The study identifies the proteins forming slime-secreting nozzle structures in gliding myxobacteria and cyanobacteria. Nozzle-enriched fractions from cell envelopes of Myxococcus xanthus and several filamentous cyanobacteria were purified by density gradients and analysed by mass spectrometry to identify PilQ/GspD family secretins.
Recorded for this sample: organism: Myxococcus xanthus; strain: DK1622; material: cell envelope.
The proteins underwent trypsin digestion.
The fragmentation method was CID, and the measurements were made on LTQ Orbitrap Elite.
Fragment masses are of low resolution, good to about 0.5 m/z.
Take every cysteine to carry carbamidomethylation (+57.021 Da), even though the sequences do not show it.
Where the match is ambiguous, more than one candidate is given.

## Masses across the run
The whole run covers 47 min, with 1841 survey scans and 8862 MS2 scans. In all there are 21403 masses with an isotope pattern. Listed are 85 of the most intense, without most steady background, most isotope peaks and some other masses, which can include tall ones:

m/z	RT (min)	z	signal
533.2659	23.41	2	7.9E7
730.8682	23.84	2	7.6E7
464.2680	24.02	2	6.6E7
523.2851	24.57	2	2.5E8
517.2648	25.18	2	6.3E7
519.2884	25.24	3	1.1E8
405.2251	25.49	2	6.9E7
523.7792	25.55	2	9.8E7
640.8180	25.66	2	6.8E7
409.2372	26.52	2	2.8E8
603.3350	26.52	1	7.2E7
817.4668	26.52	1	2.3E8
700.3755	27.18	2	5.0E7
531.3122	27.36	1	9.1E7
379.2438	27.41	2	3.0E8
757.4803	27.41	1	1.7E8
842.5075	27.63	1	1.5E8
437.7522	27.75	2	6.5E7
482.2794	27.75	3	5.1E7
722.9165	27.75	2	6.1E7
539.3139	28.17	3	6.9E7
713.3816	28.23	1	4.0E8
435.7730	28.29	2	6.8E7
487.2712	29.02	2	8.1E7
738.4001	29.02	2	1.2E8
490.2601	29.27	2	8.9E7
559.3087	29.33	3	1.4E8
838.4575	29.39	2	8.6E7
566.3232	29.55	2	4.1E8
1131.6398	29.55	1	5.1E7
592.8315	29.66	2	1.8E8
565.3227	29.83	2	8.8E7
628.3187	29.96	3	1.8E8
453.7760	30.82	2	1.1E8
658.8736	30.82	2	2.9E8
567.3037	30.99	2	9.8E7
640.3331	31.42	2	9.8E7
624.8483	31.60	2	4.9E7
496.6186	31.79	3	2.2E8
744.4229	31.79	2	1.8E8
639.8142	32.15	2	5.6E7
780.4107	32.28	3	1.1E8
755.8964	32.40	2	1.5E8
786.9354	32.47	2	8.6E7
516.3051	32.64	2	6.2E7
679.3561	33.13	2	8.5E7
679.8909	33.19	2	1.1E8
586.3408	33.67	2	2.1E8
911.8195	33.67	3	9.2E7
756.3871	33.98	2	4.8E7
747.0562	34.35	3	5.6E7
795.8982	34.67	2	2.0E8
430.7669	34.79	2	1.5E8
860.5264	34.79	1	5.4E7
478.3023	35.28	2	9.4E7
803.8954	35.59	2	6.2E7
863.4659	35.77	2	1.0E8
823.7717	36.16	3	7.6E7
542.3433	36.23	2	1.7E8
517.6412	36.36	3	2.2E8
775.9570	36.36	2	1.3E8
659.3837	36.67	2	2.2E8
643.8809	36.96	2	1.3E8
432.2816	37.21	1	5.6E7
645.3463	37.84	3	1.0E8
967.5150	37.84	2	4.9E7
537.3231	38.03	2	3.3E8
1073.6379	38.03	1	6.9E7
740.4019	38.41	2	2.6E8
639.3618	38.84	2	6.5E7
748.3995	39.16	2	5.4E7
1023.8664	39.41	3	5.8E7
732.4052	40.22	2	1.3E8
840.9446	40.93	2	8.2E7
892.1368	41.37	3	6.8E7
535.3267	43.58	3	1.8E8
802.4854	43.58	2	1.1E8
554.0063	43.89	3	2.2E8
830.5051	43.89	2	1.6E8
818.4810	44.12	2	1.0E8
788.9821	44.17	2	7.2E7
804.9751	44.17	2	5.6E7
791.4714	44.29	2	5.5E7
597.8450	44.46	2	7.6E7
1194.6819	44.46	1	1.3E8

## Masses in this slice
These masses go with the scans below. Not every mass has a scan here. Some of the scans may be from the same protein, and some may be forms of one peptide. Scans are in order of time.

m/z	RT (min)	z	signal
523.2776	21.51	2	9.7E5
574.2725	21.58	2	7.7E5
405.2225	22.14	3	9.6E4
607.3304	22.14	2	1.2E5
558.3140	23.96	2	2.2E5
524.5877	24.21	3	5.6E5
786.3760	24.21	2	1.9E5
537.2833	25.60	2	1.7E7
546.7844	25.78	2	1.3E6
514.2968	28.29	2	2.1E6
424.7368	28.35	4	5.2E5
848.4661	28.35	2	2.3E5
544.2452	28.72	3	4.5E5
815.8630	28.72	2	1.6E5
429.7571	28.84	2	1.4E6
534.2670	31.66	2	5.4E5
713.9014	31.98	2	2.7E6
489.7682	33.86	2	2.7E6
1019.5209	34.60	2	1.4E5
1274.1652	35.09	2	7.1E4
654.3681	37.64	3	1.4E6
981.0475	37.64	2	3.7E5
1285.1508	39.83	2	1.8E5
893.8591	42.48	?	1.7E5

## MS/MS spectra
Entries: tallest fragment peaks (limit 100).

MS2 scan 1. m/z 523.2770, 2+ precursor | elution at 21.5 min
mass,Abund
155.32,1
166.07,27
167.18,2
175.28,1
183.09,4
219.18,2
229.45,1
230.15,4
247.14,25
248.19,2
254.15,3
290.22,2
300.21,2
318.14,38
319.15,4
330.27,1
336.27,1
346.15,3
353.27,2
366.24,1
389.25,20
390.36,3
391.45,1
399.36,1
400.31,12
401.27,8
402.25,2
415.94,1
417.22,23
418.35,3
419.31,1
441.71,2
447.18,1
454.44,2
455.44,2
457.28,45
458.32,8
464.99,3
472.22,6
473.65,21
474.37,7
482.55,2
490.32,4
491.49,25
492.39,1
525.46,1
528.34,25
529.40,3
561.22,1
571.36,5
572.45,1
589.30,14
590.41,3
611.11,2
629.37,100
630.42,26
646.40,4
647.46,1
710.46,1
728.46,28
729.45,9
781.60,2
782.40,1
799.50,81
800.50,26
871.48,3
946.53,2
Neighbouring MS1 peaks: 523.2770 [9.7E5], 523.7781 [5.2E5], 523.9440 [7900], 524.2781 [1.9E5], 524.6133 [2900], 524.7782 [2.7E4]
Call: VM(ox)AVTAGPQR, 99%
Peak identities: 629.37: y6; 799.50: y8; 457.28: y4; 318.14: b3; 728.46: y7; 630.42: y6 iso1; 800.50: y8 iso1; 247.14: b2; 528.34: y5; 417.22: b4; 473.65: y9++; 389.25: a4; 589.30: b6; 400.31: y3; 729.45: y7 iso1; 458.32: y4 iso1; 571.36: b6-H2O; 490.32: a5; 230.15: b2-NH3; 646.40: b7; 590.41: b6 iso1; 418.35: b4 iso1; 871.48: b9; 529.40: y5 iso1; 219.18: a2; 300.21: b3-H2O; 946.53: y9; 290.22: a3; 647.46: b7 iso1; 572.45: b6-H2O iso1

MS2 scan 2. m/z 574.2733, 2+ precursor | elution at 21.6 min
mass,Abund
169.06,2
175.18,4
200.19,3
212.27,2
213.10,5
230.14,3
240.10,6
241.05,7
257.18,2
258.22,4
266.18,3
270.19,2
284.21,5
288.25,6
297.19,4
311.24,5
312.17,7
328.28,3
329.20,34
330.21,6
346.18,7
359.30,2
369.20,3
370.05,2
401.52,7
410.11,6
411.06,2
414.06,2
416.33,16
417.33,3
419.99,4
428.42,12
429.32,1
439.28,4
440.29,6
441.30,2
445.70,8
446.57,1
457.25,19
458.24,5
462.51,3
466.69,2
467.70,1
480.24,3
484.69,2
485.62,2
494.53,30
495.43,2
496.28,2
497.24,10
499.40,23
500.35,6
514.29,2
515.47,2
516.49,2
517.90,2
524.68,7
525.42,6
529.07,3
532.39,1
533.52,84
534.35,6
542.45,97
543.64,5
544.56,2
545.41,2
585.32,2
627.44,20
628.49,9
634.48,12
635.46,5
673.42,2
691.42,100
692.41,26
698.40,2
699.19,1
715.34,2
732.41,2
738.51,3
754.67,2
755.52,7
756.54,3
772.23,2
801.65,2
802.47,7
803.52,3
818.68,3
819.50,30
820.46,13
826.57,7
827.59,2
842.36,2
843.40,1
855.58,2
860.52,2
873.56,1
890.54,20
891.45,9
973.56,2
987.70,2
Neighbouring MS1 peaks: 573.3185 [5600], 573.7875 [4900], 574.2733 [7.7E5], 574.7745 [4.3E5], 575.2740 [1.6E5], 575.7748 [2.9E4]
Call: CPAQGAM(ox)GALR, 99%
Peak identities: 691.42: y7; 329.20: b3; 494.53: y10++; 819.50: y8; 692.41: y7 iso1; 890.54: y9; 457.25: b4; 416.33: y4; 820.46: y8 iso1; 634.48: y6; 497.24: b5-NH3; 891.45: y9 iso1; 445.70: y9++; 802.47: y8-NH3; 288.25: y2; 440.29: b4-NH3; 240.10: b2-H2O; 311.24: b3-H2O; 458.24: b4 iso1; 635.46: y6 iso1; 175.18: y1; 439.28: b4-H2O; 258.22: b2; 230.14: a2; 803.52: y8-NH3 iso1; 417.33: y4 iso1; 359.30: y3; 973.56: b10; 732.41: b7; 441.30: b4-NH3 iso1

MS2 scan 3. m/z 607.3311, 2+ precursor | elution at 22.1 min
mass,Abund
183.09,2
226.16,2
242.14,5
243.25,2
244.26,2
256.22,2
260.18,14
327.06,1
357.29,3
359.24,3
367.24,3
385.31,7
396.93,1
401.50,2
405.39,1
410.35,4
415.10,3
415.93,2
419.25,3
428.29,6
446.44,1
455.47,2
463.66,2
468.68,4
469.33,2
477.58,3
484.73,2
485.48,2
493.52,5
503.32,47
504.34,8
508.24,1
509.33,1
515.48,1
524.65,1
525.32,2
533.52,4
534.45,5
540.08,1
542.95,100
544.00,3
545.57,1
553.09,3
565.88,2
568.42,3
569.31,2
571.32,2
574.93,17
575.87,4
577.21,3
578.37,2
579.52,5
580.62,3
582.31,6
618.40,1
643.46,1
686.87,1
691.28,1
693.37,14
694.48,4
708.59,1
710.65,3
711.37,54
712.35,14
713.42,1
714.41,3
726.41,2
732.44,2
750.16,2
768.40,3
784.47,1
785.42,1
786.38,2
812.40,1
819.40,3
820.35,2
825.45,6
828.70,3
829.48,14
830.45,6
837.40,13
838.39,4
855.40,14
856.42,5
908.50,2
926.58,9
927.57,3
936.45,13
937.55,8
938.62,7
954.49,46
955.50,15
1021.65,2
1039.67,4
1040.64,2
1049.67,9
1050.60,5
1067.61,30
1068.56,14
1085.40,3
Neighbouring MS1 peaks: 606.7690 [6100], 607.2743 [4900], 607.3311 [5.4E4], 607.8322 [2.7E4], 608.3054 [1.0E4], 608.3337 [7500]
Call: EVRPNDGSVLK, 99%
Peak identities: 542.95: y10++; 711.37: b6; 503.32: y5; 954.49: b9; 1067.61: b10; 955.50: b9 iso1; 260.18: y2; 855.40: b8; 829.48: y8; 693.37: b6-H2O; 712.35: b6 iso1; 1068.56: b10 iso1; 936.45: b9-H2O; 837.40: b8-H2O; 926.58: a9; 1049.67: b10-H2O; 504.34: y5 iso1; 385.31: b3; 830.45: y8 iso1; 856.42: b8 iso1; 768.40: b7; 367.24: b3-H2O; 714.41: y7-H2O; 359.24: y3; 357.29: a3

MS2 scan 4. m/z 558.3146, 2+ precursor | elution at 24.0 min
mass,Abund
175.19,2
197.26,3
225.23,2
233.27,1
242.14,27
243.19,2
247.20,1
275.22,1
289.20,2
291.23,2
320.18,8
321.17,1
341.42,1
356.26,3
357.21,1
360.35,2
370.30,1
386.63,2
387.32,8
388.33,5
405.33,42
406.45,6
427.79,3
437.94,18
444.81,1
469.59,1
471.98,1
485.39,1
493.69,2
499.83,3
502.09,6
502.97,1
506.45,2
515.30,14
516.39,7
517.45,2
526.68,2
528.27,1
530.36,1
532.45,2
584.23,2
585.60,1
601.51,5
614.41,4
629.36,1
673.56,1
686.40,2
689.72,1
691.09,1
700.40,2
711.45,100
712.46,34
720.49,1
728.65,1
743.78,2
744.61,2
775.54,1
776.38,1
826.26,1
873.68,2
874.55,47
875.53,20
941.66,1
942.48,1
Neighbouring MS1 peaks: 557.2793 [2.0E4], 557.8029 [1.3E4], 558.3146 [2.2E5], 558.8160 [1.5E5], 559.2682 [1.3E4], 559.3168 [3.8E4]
Call: LKYPVPQDR, 99%
Peak identities: 711.45: y6; 874.55: y7; 405.33: b3; 712.46: y6 iso1; 242.14: b2; 875.53: y7 iso1; 437.94: y7++; 515.30: y4; 387.32: b3-H2O; 516.39: y4 iso1; 502.09: y8++; 406.45: b3 iso1; 601.51: b5; 614.41: y5; 356.26: y6++

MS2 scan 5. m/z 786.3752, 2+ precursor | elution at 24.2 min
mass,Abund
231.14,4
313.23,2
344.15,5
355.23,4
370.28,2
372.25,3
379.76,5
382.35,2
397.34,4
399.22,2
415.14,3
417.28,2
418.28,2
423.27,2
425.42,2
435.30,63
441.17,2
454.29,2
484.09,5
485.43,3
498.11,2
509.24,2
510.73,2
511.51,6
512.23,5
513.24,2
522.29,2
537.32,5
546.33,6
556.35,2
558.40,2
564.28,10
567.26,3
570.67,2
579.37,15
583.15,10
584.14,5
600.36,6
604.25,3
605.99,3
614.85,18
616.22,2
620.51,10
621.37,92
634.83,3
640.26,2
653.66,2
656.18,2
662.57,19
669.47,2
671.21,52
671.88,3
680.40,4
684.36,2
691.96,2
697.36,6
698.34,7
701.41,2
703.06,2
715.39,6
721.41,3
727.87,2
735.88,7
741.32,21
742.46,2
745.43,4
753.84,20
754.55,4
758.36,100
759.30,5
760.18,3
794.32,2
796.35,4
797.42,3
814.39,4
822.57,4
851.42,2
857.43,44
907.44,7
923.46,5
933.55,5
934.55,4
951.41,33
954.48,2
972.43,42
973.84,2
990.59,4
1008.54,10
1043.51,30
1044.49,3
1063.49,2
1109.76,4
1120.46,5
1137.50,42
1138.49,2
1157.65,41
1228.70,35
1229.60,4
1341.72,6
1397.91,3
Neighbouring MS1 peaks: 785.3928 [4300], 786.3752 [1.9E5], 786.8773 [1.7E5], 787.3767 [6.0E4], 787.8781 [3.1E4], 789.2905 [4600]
Call: TEIANADVHGEPYR, 99%
Peak identities: 758.36: y6; 621.37: y5; 435.30: y3; 671.21: y12++; 857.43: y7; 972.43: y8; 1137.50: b11; 1157.65: y10; 1228.70: y11; 951.41: b9; 1043.51: y9; 741.32: y6-NH3; 662.57: y12-H2O++; 614.85: y11++; 579.37: y10++; 564.28: y4; 1008.54: b10; 583.15: b6-NH3; 698.34: b7-NH3; 1341.72: y12; 600.36: b6; 546.33: y4-H2O; 715.39: b7; 697.36: b7-H2O; 923.46: a9; 344.15: b3; 933.55: b9-H2O; 1120.46: b11-NH3; 759.30: y6 iso1; 512.23: b5-NH3; 796.35: b8-H2O; 814.39: b8; 397.34: b4-H2O; 990.59: b10-H2O; 1229.60: y11 iso1; 231.14: b2; 1044.49: y9 iso1; 418.28: y3-NH3; 1138.49: b11 iso1; 742.46: y6-NH3 iso1; 417.28: y3-H2O; 954.48: y8-H2O

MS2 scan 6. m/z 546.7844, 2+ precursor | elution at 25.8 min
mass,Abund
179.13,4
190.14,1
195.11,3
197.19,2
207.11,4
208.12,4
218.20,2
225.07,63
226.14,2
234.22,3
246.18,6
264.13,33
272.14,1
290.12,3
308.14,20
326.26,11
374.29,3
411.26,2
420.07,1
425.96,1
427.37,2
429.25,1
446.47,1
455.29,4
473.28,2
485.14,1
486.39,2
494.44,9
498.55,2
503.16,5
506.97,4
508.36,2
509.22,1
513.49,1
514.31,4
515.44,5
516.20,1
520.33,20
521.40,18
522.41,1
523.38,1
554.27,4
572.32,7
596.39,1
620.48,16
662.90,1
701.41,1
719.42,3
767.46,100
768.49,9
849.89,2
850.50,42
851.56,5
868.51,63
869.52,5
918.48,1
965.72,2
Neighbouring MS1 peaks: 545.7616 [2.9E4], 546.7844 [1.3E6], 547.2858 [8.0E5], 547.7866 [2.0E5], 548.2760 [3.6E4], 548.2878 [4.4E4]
Call: SHTFVFQAR, 99%
Peak identities: 767.46: y6; 225.07: b2; 868.51: y7; 850.50: y7-H2O; 308.14: b3-H2O; 620.48: y5; 326.26: b3; 768.49: y6 iso1; 494.44: y8-H2O++; 572.32: b5; 246.18: y2; 869.52: y7 iso1; 455.29: b4-H2O; 208.12: b2-NH3; 554.27: b5-H2O; 207.11: b2-H2O; 374.29: y3; 719.42: b6; 197.19: a2; 473.28: b4; 918.48: b8

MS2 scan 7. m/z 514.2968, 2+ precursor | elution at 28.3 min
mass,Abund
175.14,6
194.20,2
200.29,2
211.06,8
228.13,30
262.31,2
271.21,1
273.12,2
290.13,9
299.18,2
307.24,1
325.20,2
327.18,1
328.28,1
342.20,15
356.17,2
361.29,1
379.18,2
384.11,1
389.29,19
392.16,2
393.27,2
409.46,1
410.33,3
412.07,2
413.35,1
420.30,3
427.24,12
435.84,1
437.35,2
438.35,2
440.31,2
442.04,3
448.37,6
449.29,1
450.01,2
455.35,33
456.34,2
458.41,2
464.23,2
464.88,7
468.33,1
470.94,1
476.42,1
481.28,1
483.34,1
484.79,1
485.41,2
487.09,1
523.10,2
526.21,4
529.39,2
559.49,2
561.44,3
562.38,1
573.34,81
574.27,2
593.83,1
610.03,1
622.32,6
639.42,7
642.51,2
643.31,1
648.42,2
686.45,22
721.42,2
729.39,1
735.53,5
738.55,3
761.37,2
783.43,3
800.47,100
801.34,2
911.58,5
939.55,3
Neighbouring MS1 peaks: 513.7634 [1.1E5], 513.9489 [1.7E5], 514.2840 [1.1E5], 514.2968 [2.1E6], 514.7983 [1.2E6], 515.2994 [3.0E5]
Call: VQNIALVDR, 99%
Peak identities: 800.47: y7; 573.34: y5; 455.35: b4; 228.13: b2; 686.45: y6; 389.29: y3; 342.20: b3; 290.13: y2; 211.06: b2-NH3; 639.42: b6; 464.88: y8++; 622.32: b6-NH3; 175.14: y1; 911.58: y8-NH3; 526.21: b5; 738.55: b7; 783.43: y7-NH3; 721.42: b7-NH3; 456.34: b4 iso1; 273.12: y2-NH3; 200.29: a2; 325.20: b3-NH3; 437.35: b4-H2O; 574.27: y5 iso1; 801.34: y7 iso1

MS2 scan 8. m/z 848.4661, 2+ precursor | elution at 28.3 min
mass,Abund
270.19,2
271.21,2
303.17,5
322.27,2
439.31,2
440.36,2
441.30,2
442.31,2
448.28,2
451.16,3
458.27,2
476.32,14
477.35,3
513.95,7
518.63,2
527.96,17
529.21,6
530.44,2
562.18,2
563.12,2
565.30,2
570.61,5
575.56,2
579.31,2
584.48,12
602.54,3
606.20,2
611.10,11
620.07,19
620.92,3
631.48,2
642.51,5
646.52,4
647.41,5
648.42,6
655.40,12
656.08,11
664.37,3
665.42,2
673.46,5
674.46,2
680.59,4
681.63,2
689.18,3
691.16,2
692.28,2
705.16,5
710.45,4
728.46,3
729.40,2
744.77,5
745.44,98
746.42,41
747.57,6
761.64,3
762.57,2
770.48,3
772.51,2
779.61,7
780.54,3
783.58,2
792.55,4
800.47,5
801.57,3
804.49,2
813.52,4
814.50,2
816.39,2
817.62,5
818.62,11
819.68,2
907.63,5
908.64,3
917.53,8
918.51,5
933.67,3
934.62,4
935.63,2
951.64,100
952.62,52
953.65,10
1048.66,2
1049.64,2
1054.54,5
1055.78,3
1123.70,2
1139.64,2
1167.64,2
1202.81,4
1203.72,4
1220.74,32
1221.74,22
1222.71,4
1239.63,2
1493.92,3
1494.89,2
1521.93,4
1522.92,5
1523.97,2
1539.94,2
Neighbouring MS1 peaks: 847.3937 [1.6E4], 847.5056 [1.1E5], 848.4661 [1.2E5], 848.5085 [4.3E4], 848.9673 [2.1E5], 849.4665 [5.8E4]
Call: GVYRPGDTAHIAAVLR, 99%
Peak identities: 951.64: y9; 745.44: b7; 952.62: y9 iso1; 746.42: b7 iso1; 1220.74: y12; 1221.74: y12 iso1; 620.07: b12++; 527.96: b10++; 476.32: b4; 584.48: b11++; 655.40: b13++; 611.10: y12++; 917.53: b9; 779.61: y7; 642.51: y6; 918.51: b9 iso1; 1522.92: y14-NH3; 1054.54: b10; 1202.81: y12-H2O; 934.62: y9-NH3; 728.46: b7-NH3; 780.54: y7 iso1; 477.35: b4 iso1; 933.67: y9-H2O; 770.48: y14++; 1493.92: a15; 448.28: a4; 271.21: y2-NH3; 935.63: y9-NH3 iso1; 1167.64: b11; 1049.64: y10-NH3; 1523.97: y14-NH3 iso1; 270.19: y2-H2O; 440.36: y4-H2O; 1539.94: y14; 1139.64: a11; 1048.66: y10-H2O

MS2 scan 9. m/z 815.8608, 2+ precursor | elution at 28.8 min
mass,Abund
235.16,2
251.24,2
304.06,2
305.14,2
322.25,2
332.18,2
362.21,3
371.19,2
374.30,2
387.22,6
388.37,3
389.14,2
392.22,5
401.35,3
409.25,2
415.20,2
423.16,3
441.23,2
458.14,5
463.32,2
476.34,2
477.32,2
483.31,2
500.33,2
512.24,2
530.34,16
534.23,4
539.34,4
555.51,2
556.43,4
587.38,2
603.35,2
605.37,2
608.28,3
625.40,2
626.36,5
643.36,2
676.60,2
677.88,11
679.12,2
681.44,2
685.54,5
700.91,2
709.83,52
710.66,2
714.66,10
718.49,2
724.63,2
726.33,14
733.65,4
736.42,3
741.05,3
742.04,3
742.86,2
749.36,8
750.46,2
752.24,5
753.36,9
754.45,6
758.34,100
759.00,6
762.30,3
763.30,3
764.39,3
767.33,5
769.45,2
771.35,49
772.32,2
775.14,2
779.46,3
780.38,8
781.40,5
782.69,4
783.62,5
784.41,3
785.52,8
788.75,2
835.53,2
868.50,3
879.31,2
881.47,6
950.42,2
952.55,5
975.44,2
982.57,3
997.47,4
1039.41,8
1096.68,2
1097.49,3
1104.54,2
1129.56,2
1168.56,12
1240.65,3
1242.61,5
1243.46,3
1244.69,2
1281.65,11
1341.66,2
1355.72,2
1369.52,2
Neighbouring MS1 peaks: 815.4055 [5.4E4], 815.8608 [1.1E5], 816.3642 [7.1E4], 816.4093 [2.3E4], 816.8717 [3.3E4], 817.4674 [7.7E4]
Call: DPHLESAEAFM(ox)PDR, 99%
Peak identities: 758.34: y13++; 709.83: y12++; 1168.56: y10; 1281.65: y11; 749.36: y13-H2O++; 1039.41: y9; 881.47: y7; 387.22: y3; 952.55: y8; 534.23: y4; 1097.49: b10; 332.18: b3-H2O; 681.44: y5; 441.23: y7++; 1341.66: b12; 322.25: a3

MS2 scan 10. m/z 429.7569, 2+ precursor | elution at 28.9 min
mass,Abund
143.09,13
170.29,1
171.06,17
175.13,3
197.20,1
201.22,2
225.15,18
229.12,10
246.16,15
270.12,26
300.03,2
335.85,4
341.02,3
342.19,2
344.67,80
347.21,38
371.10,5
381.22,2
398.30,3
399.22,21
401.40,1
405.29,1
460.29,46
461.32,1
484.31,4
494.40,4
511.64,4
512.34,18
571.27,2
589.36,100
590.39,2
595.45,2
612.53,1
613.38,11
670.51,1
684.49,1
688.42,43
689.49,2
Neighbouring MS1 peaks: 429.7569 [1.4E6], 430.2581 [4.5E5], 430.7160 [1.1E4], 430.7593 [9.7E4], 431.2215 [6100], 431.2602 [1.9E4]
Call: GLVEITAR, 99%
Peak identities: 589.36: y5; 344.67: y6++; 460.29: y4; 688.42: y6; 347.21: y3; 270.12: b3; 399.22: b4; 512.34: b5; 171.06: b2; 246.16: y2; 143.09: a2; 613.38: b6; 229.12: y2-NH3; 484.31: a5; 494.40: b5-H2O; 335.85: y6-H2O++; 175.13: y1; 571.27: y5-H2O; 595.45: b6-H2O; 590.39: y5 iso1; 689.49: y6 iso1; 381.22: b4-H2O; 461.32: y4 iso1

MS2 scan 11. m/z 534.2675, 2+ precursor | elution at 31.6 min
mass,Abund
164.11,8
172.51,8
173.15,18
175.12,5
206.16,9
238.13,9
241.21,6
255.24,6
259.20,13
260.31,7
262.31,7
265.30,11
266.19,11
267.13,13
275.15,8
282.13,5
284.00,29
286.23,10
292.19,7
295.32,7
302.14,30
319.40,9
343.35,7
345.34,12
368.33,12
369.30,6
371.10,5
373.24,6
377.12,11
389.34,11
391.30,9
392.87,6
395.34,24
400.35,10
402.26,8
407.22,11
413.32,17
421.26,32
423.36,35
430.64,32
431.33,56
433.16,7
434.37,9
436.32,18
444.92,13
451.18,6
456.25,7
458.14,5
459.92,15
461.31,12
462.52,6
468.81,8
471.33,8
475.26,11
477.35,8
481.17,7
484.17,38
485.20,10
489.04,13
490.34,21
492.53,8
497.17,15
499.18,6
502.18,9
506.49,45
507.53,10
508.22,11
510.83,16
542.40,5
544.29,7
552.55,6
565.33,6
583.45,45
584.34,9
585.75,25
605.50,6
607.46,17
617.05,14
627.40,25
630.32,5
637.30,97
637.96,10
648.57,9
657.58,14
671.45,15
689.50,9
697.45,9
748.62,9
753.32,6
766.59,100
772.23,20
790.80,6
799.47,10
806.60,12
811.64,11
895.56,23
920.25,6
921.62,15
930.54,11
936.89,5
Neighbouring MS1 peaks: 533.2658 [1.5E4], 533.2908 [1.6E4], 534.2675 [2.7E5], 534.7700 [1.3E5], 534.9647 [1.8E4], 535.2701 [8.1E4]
Call: DGEELTYLK, 99%
Peak identities: 766.59: y6; 637.30: y5; 431.33: b4; 423.36: y3; 302.14: b3; 627.40: b6-H2O; 895.56: y7; 173.15: b2; 921.62: b8; 319.40: y5++; 544.29: b5

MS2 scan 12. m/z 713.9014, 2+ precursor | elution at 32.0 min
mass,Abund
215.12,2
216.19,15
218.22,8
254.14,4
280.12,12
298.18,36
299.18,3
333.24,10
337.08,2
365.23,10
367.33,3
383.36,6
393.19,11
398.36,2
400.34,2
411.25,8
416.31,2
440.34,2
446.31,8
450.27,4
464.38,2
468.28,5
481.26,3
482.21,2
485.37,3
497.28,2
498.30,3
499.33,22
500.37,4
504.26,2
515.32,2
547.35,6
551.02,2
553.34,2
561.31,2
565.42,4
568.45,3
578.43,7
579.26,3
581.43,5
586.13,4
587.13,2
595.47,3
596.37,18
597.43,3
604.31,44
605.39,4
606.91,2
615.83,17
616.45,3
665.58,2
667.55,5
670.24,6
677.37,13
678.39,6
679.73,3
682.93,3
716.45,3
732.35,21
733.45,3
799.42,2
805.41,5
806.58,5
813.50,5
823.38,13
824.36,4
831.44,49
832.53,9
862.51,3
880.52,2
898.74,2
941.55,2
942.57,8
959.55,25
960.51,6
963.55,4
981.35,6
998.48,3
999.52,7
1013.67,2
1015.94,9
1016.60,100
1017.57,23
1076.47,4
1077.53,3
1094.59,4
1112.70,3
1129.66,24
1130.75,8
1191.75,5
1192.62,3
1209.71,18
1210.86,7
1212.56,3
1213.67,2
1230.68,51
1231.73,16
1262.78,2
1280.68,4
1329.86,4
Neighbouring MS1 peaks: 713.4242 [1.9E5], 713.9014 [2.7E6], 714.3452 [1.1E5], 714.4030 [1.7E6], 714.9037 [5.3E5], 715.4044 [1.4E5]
Call: PVTLGQVQGTLDAK, 99%
Peak identities: 1016.60: y10; 1230.68: y12; 831.44: y8; 604.31: y6; 298.18: b3; 959.55: y9; 1129.66: y11; 1017.57: y10 iso1; 732.35: y7; 596.37: b6; 1209.71: b12; 615.83: y12++; 1231.73: y12 iso1; 823.38: b8; 677.37: b7-H2O; 280.12: b3-H2O; 393.19: b4-H2O; 333.24: y3; 832.53: y8 iso1; 411.25: b4; 1130.75: y11 iso1; 942.57: y9-NH3; 218.22: y2; 446.31: y4; 578.43: b6-H2O; 1210.86: b12 iso1; 999.52: y10-NH3; 960.51: y9 iso1; 383.36: a4; 547.35: y5; 805.41: b8-H2O; 468.28: b5; 813.50: y8-H2O; 1094.59: b11; 450.27: b5-H2O; 963.55: b10-H2O; 824.36: b8 iso1; 605.39: y6 iso1; 1280.68: b13; 568.45: a6; 862.51: b9-H2O; 733.45: y7 iso1; 1112.70: y11-NH3; 998.48: y10-H2O; 597.43: b6 iso1; 440.34: a5; 941.55: y9-H2O; 880.52: b9; 1262.78: b13-H2O

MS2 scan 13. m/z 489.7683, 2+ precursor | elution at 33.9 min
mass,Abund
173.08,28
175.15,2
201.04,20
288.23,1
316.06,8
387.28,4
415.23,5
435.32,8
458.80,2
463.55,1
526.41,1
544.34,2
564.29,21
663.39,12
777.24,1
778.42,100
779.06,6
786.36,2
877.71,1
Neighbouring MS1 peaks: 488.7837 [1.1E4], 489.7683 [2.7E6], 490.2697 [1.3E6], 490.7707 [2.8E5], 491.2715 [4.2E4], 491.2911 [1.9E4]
Call: TVDVEFLR, 99%
Peak identities: 778.42: y6; 173.08: a2; 564.29: y4; 201.04: b2; 663.39: y5; 316.06: b3; 435.32: y3; 415.23: b4; 387.28: a4; 544.34: b5; 175.15: y1

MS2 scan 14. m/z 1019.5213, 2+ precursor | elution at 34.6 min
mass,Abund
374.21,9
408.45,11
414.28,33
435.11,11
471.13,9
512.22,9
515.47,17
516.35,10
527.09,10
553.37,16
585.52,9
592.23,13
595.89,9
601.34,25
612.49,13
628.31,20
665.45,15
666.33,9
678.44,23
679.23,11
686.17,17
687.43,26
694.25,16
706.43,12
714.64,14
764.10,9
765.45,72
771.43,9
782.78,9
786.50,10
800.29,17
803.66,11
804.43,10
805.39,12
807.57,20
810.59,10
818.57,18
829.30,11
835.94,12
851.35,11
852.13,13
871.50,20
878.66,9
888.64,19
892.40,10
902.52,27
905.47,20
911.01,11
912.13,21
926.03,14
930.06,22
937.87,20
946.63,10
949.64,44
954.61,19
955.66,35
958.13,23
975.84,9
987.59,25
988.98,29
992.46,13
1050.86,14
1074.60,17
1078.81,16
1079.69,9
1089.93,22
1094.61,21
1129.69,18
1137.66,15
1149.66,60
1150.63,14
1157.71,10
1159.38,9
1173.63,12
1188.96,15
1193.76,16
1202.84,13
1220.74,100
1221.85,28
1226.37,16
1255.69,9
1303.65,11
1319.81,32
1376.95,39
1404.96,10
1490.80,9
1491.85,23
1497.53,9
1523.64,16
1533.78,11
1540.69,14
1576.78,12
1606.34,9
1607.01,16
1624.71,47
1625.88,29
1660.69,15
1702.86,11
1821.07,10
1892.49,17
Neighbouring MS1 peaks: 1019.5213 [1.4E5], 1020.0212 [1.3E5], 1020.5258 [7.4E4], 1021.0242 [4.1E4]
Call: GCTLDDGVAAEAIHLTPAVK, 99%
Peak identities: 1220.74: y12; 765.45: y7; 1149.66: y11; 1624.71: b16; 949.64: y9; 1376.95: y14; 414.28: y4; 1319.81: y13; 1625.88: b16 iso1; 1221.85: y12 iso1; 1491.85: y15; 628.31: y6; 515.47: y5; 800.29: b8-H2O; 1078.81: y10; 1607.01: y16; 1150.63: y11 iso1; 911.01: y18++; 1821.07: y18; 1255.69: b13-H2O; 1079.69: y10 iso1; 878.66: y8

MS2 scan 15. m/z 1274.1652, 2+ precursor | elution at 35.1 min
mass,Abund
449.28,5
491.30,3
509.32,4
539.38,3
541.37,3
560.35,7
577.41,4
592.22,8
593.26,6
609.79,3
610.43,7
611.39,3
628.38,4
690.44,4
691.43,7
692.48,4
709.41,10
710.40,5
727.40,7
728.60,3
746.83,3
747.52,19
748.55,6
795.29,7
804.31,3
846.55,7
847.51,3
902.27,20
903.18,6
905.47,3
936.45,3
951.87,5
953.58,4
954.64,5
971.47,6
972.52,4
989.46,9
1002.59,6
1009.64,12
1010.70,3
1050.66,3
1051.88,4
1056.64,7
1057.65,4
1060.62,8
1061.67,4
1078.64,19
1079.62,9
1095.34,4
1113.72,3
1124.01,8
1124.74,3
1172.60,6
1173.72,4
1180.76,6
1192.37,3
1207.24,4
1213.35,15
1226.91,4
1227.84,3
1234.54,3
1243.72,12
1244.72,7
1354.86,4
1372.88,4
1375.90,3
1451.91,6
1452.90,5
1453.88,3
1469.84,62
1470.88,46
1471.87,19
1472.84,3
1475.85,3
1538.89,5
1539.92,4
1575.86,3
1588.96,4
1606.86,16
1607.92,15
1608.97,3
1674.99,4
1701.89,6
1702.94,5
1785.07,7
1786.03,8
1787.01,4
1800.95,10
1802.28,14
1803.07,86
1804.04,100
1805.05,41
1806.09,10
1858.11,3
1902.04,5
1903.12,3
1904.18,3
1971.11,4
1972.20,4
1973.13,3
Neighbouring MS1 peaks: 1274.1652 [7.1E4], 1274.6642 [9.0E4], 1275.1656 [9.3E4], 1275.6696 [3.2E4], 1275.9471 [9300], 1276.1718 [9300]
Call: STLGSVTVPVHPEAYYVGLQGSTGK, 99%
Peak identities: 1804.04: y17 iso1; 1803.07: y17; 1469.84: y14; 1470.88: y14 iso1; 902.27: y17++; 1078.64: b11; 747.52: y8; 1606.86: y15; 1607.92: y15 iso1; 1009.64: y10; 1243.72: y12; 1800.95: b17; 1079.62: b11 iso1; 1060.62: b11-H2O; 1244.72: y12 iso1; 1785.07: y17-H2O; 846.55: y9; 727.40: b8-H2O; 560.35: y6-NH3; 1701.89: b16; 1172.60: y11; 748.55: y8 iso1; 449.28: y5; 1902.04: y18; 1538.89: b15; 1702.94: b16 iso1; 1539.92: b15 iso1; 628.38: b7-H2O; 1972.20: b19 iso1; 577.41: y6; 1971.11: b19; 1173.72: y11 iso1; 690.44: y7; 1372.88: y13; 1375.90: b14; 847.51: y9 iso1; 1858.11: b18; 1010.70: y10 iso1; 1903.12: y18 iso1; 728.60: b8-H2O iso1; 1050.66: a11

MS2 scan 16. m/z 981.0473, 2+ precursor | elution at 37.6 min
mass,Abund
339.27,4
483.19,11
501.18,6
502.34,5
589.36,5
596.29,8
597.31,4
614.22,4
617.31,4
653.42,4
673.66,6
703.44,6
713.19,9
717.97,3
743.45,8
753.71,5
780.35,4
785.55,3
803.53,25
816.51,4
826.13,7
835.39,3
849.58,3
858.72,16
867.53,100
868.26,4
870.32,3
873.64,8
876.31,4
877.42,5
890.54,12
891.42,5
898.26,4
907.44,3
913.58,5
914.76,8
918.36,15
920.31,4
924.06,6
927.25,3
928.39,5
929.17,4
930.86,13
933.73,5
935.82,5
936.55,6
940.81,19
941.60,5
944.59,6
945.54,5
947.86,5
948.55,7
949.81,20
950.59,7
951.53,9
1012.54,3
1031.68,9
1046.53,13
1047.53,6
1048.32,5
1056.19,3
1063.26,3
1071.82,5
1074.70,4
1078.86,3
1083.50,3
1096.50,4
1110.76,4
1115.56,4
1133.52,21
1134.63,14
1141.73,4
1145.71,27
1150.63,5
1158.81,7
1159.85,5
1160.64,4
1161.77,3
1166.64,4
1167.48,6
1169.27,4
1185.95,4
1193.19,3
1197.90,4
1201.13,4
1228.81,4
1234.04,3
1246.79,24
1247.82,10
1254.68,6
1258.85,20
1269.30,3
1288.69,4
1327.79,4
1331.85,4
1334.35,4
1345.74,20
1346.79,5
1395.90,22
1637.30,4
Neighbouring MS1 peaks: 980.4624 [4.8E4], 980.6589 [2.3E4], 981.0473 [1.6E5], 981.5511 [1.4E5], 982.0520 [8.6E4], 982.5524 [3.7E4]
Call: NLPLQHLNLDSVELTVR, 99%
Peak identities: 867.53: y15++; 1145.71: y10; 803.53: y7; 1395.90: y12; 1258.85: y11; 858.72: y15-H2O++; 1031.68: y9; 1158.81: b10; 703.44: b6; 1159.85: b10 iso1; 913.58: b8-NH3; 1327.79: b12-NH3; 1141.73: b10-NH3; 1228.81: b11-NH3; 816.51: b7; 785.55: y7-H2O

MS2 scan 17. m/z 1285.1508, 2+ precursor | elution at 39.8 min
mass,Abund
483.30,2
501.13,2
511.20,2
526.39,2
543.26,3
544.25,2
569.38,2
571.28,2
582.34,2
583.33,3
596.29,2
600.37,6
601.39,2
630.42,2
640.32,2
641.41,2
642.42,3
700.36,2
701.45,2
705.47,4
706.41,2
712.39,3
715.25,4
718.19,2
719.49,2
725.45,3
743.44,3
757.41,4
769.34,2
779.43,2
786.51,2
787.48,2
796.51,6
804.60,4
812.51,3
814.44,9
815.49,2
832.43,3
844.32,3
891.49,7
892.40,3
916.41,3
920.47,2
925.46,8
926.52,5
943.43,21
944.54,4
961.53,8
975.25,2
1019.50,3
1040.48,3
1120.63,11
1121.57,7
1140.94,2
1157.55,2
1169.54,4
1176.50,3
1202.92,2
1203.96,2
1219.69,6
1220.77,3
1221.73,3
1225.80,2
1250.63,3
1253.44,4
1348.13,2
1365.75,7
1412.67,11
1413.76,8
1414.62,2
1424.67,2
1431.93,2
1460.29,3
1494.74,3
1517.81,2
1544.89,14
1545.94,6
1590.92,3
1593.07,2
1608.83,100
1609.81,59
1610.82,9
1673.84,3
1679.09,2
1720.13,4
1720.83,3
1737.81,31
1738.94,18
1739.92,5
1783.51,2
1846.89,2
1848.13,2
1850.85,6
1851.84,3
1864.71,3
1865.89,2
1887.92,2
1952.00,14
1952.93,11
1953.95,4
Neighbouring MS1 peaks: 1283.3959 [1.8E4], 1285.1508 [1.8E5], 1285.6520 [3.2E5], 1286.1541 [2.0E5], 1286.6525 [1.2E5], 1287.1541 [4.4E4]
Call: AFGVGSVTLEPVEYTQSVTM(ox)NVPK, 90%
Peak identities: 1608.83: y14; 1609.81: y14 iso1; 1737.81: y15; 943.43: b10-H2O; 1738.94: y15 iso1; 1952.00: y17; 1952.93: y17 iso1; 1412.67: y12; 1120.63: y10; 814.44: b9-H2O; 1413.76: y12 iso1; 961.53: b10; 1121.57: y10 iso1; 891.49: y8; 1850.85: y16; 600.37: b7-H2O; 705.47: y6; 1720.83: y15-NH3; 832.43: b9; 1040.48: b11-H2O; 1494.74: y13-NH3; 892.40: y8 iso1; 1019.50: y9; 1851.84: y16 iso1; 719.49: b8; 787.48: y7-NH3; 1846.89: b18-H2O; 601.39: b7-H2O iso1; 706.41: y6 iso1

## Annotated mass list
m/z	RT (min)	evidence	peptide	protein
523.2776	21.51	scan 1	VM(ox)AVTAGPQR	Alpha-2-macroglobulin (Q1D9N6)
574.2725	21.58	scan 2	CPAQGAM(ox)GALR	Alpha-2-macroglobulin (Q1D9N6)
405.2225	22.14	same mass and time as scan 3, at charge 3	EVRPNDGSVLK	Alpha-2-macroglobulin (Q1D9N6)
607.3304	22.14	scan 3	EVRPNDGSVLK	Alpha-2-macroglobulin (Q1D9N6)
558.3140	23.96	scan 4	LKYPVPQDR	Alpha-2-macroglobulin (Q1D9N6)
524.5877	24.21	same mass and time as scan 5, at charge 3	TEIANADVHGEPYR	Alpha-2-macroglobulin (Q1D9N6)
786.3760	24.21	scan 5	TEIANADVHGEPYR	Alpha-2-macroglobulin (Q1D9N6)
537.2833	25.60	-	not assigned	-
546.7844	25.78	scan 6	SHTFVFQAR	Alpha-2-macroglobulin (Q1D9N6)
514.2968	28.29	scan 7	VQNIALVDR	Alpha-2-macroglobulin (Q1D9N6)
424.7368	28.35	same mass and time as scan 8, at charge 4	GVYRPGDTAHIAAVLR	Alpha-2-macroglobulin (Q1D9N6)
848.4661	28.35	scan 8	GVYRPGDTAHIAAVLR	Alpha-2-macroglobulin (Q1D9N6)
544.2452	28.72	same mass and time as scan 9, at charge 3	DPHLESAEAFM(ox)PDR	Alpha-2-macroglobulin (Q1D9N6)
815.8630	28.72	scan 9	DPHLESAEAFM(ox)PDR	Alpha-2-macroglobulin (Q1D9N6)
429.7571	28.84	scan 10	GLVEITAR	Alpha-2-macroglobulin (Q1D9N6)
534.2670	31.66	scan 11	DGEELTYLK	Alpha-2-macroglobulin (Q1D9N6)
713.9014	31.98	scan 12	PVTLGQVQGTLDAK	Alpha-2-macroglobulin (Q1D9N6)
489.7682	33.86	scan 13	TVDVEFLR	Alpha-2-macroglobulin (Q1D9N6)
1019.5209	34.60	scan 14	GCTLDDGVAAEAIHLTPAVK	Alpha-2-macroglobulin (Q1D9N6)
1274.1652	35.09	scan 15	STLGSVTVPVHPEAYYVGLQGSTGK	Alpha-2-macroglobulin (Q1D9N6)
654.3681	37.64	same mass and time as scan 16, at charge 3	NLPLQHLNLDSVELTVR	Alpha-2-macroglobulin (Q1D9N6)
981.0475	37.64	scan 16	NLPLQHLNLDSVELTVR	Alpha-2-macroglobulin (Q1D9N6)
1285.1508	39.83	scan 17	AFGVGSVTLEPVEYTQSVTM(ox)NVPK	Alpha-2-macroglobulin (Q1D9N6)
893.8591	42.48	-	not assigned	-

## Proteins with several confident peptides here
- Scans 1, 2, 3, 4, 5, 6, 7, 8, 9, 10, 11, 12, 13, 14, 15, 16 and 17: 17 peptides of Alpha-2-macroglobulin (MXAN_2417, Q1D9N6, Myxococcus xanthus). These scans cover residues 98-108, 332-351, 421-437, 495-502, 596-604, 610-623, 637-652, 800-813, 820-830, 849-873, 903-910, 1074-1111, 1235-1244, 1331-1339, 1509-1517 and 1805-1813 of its 1913 residues.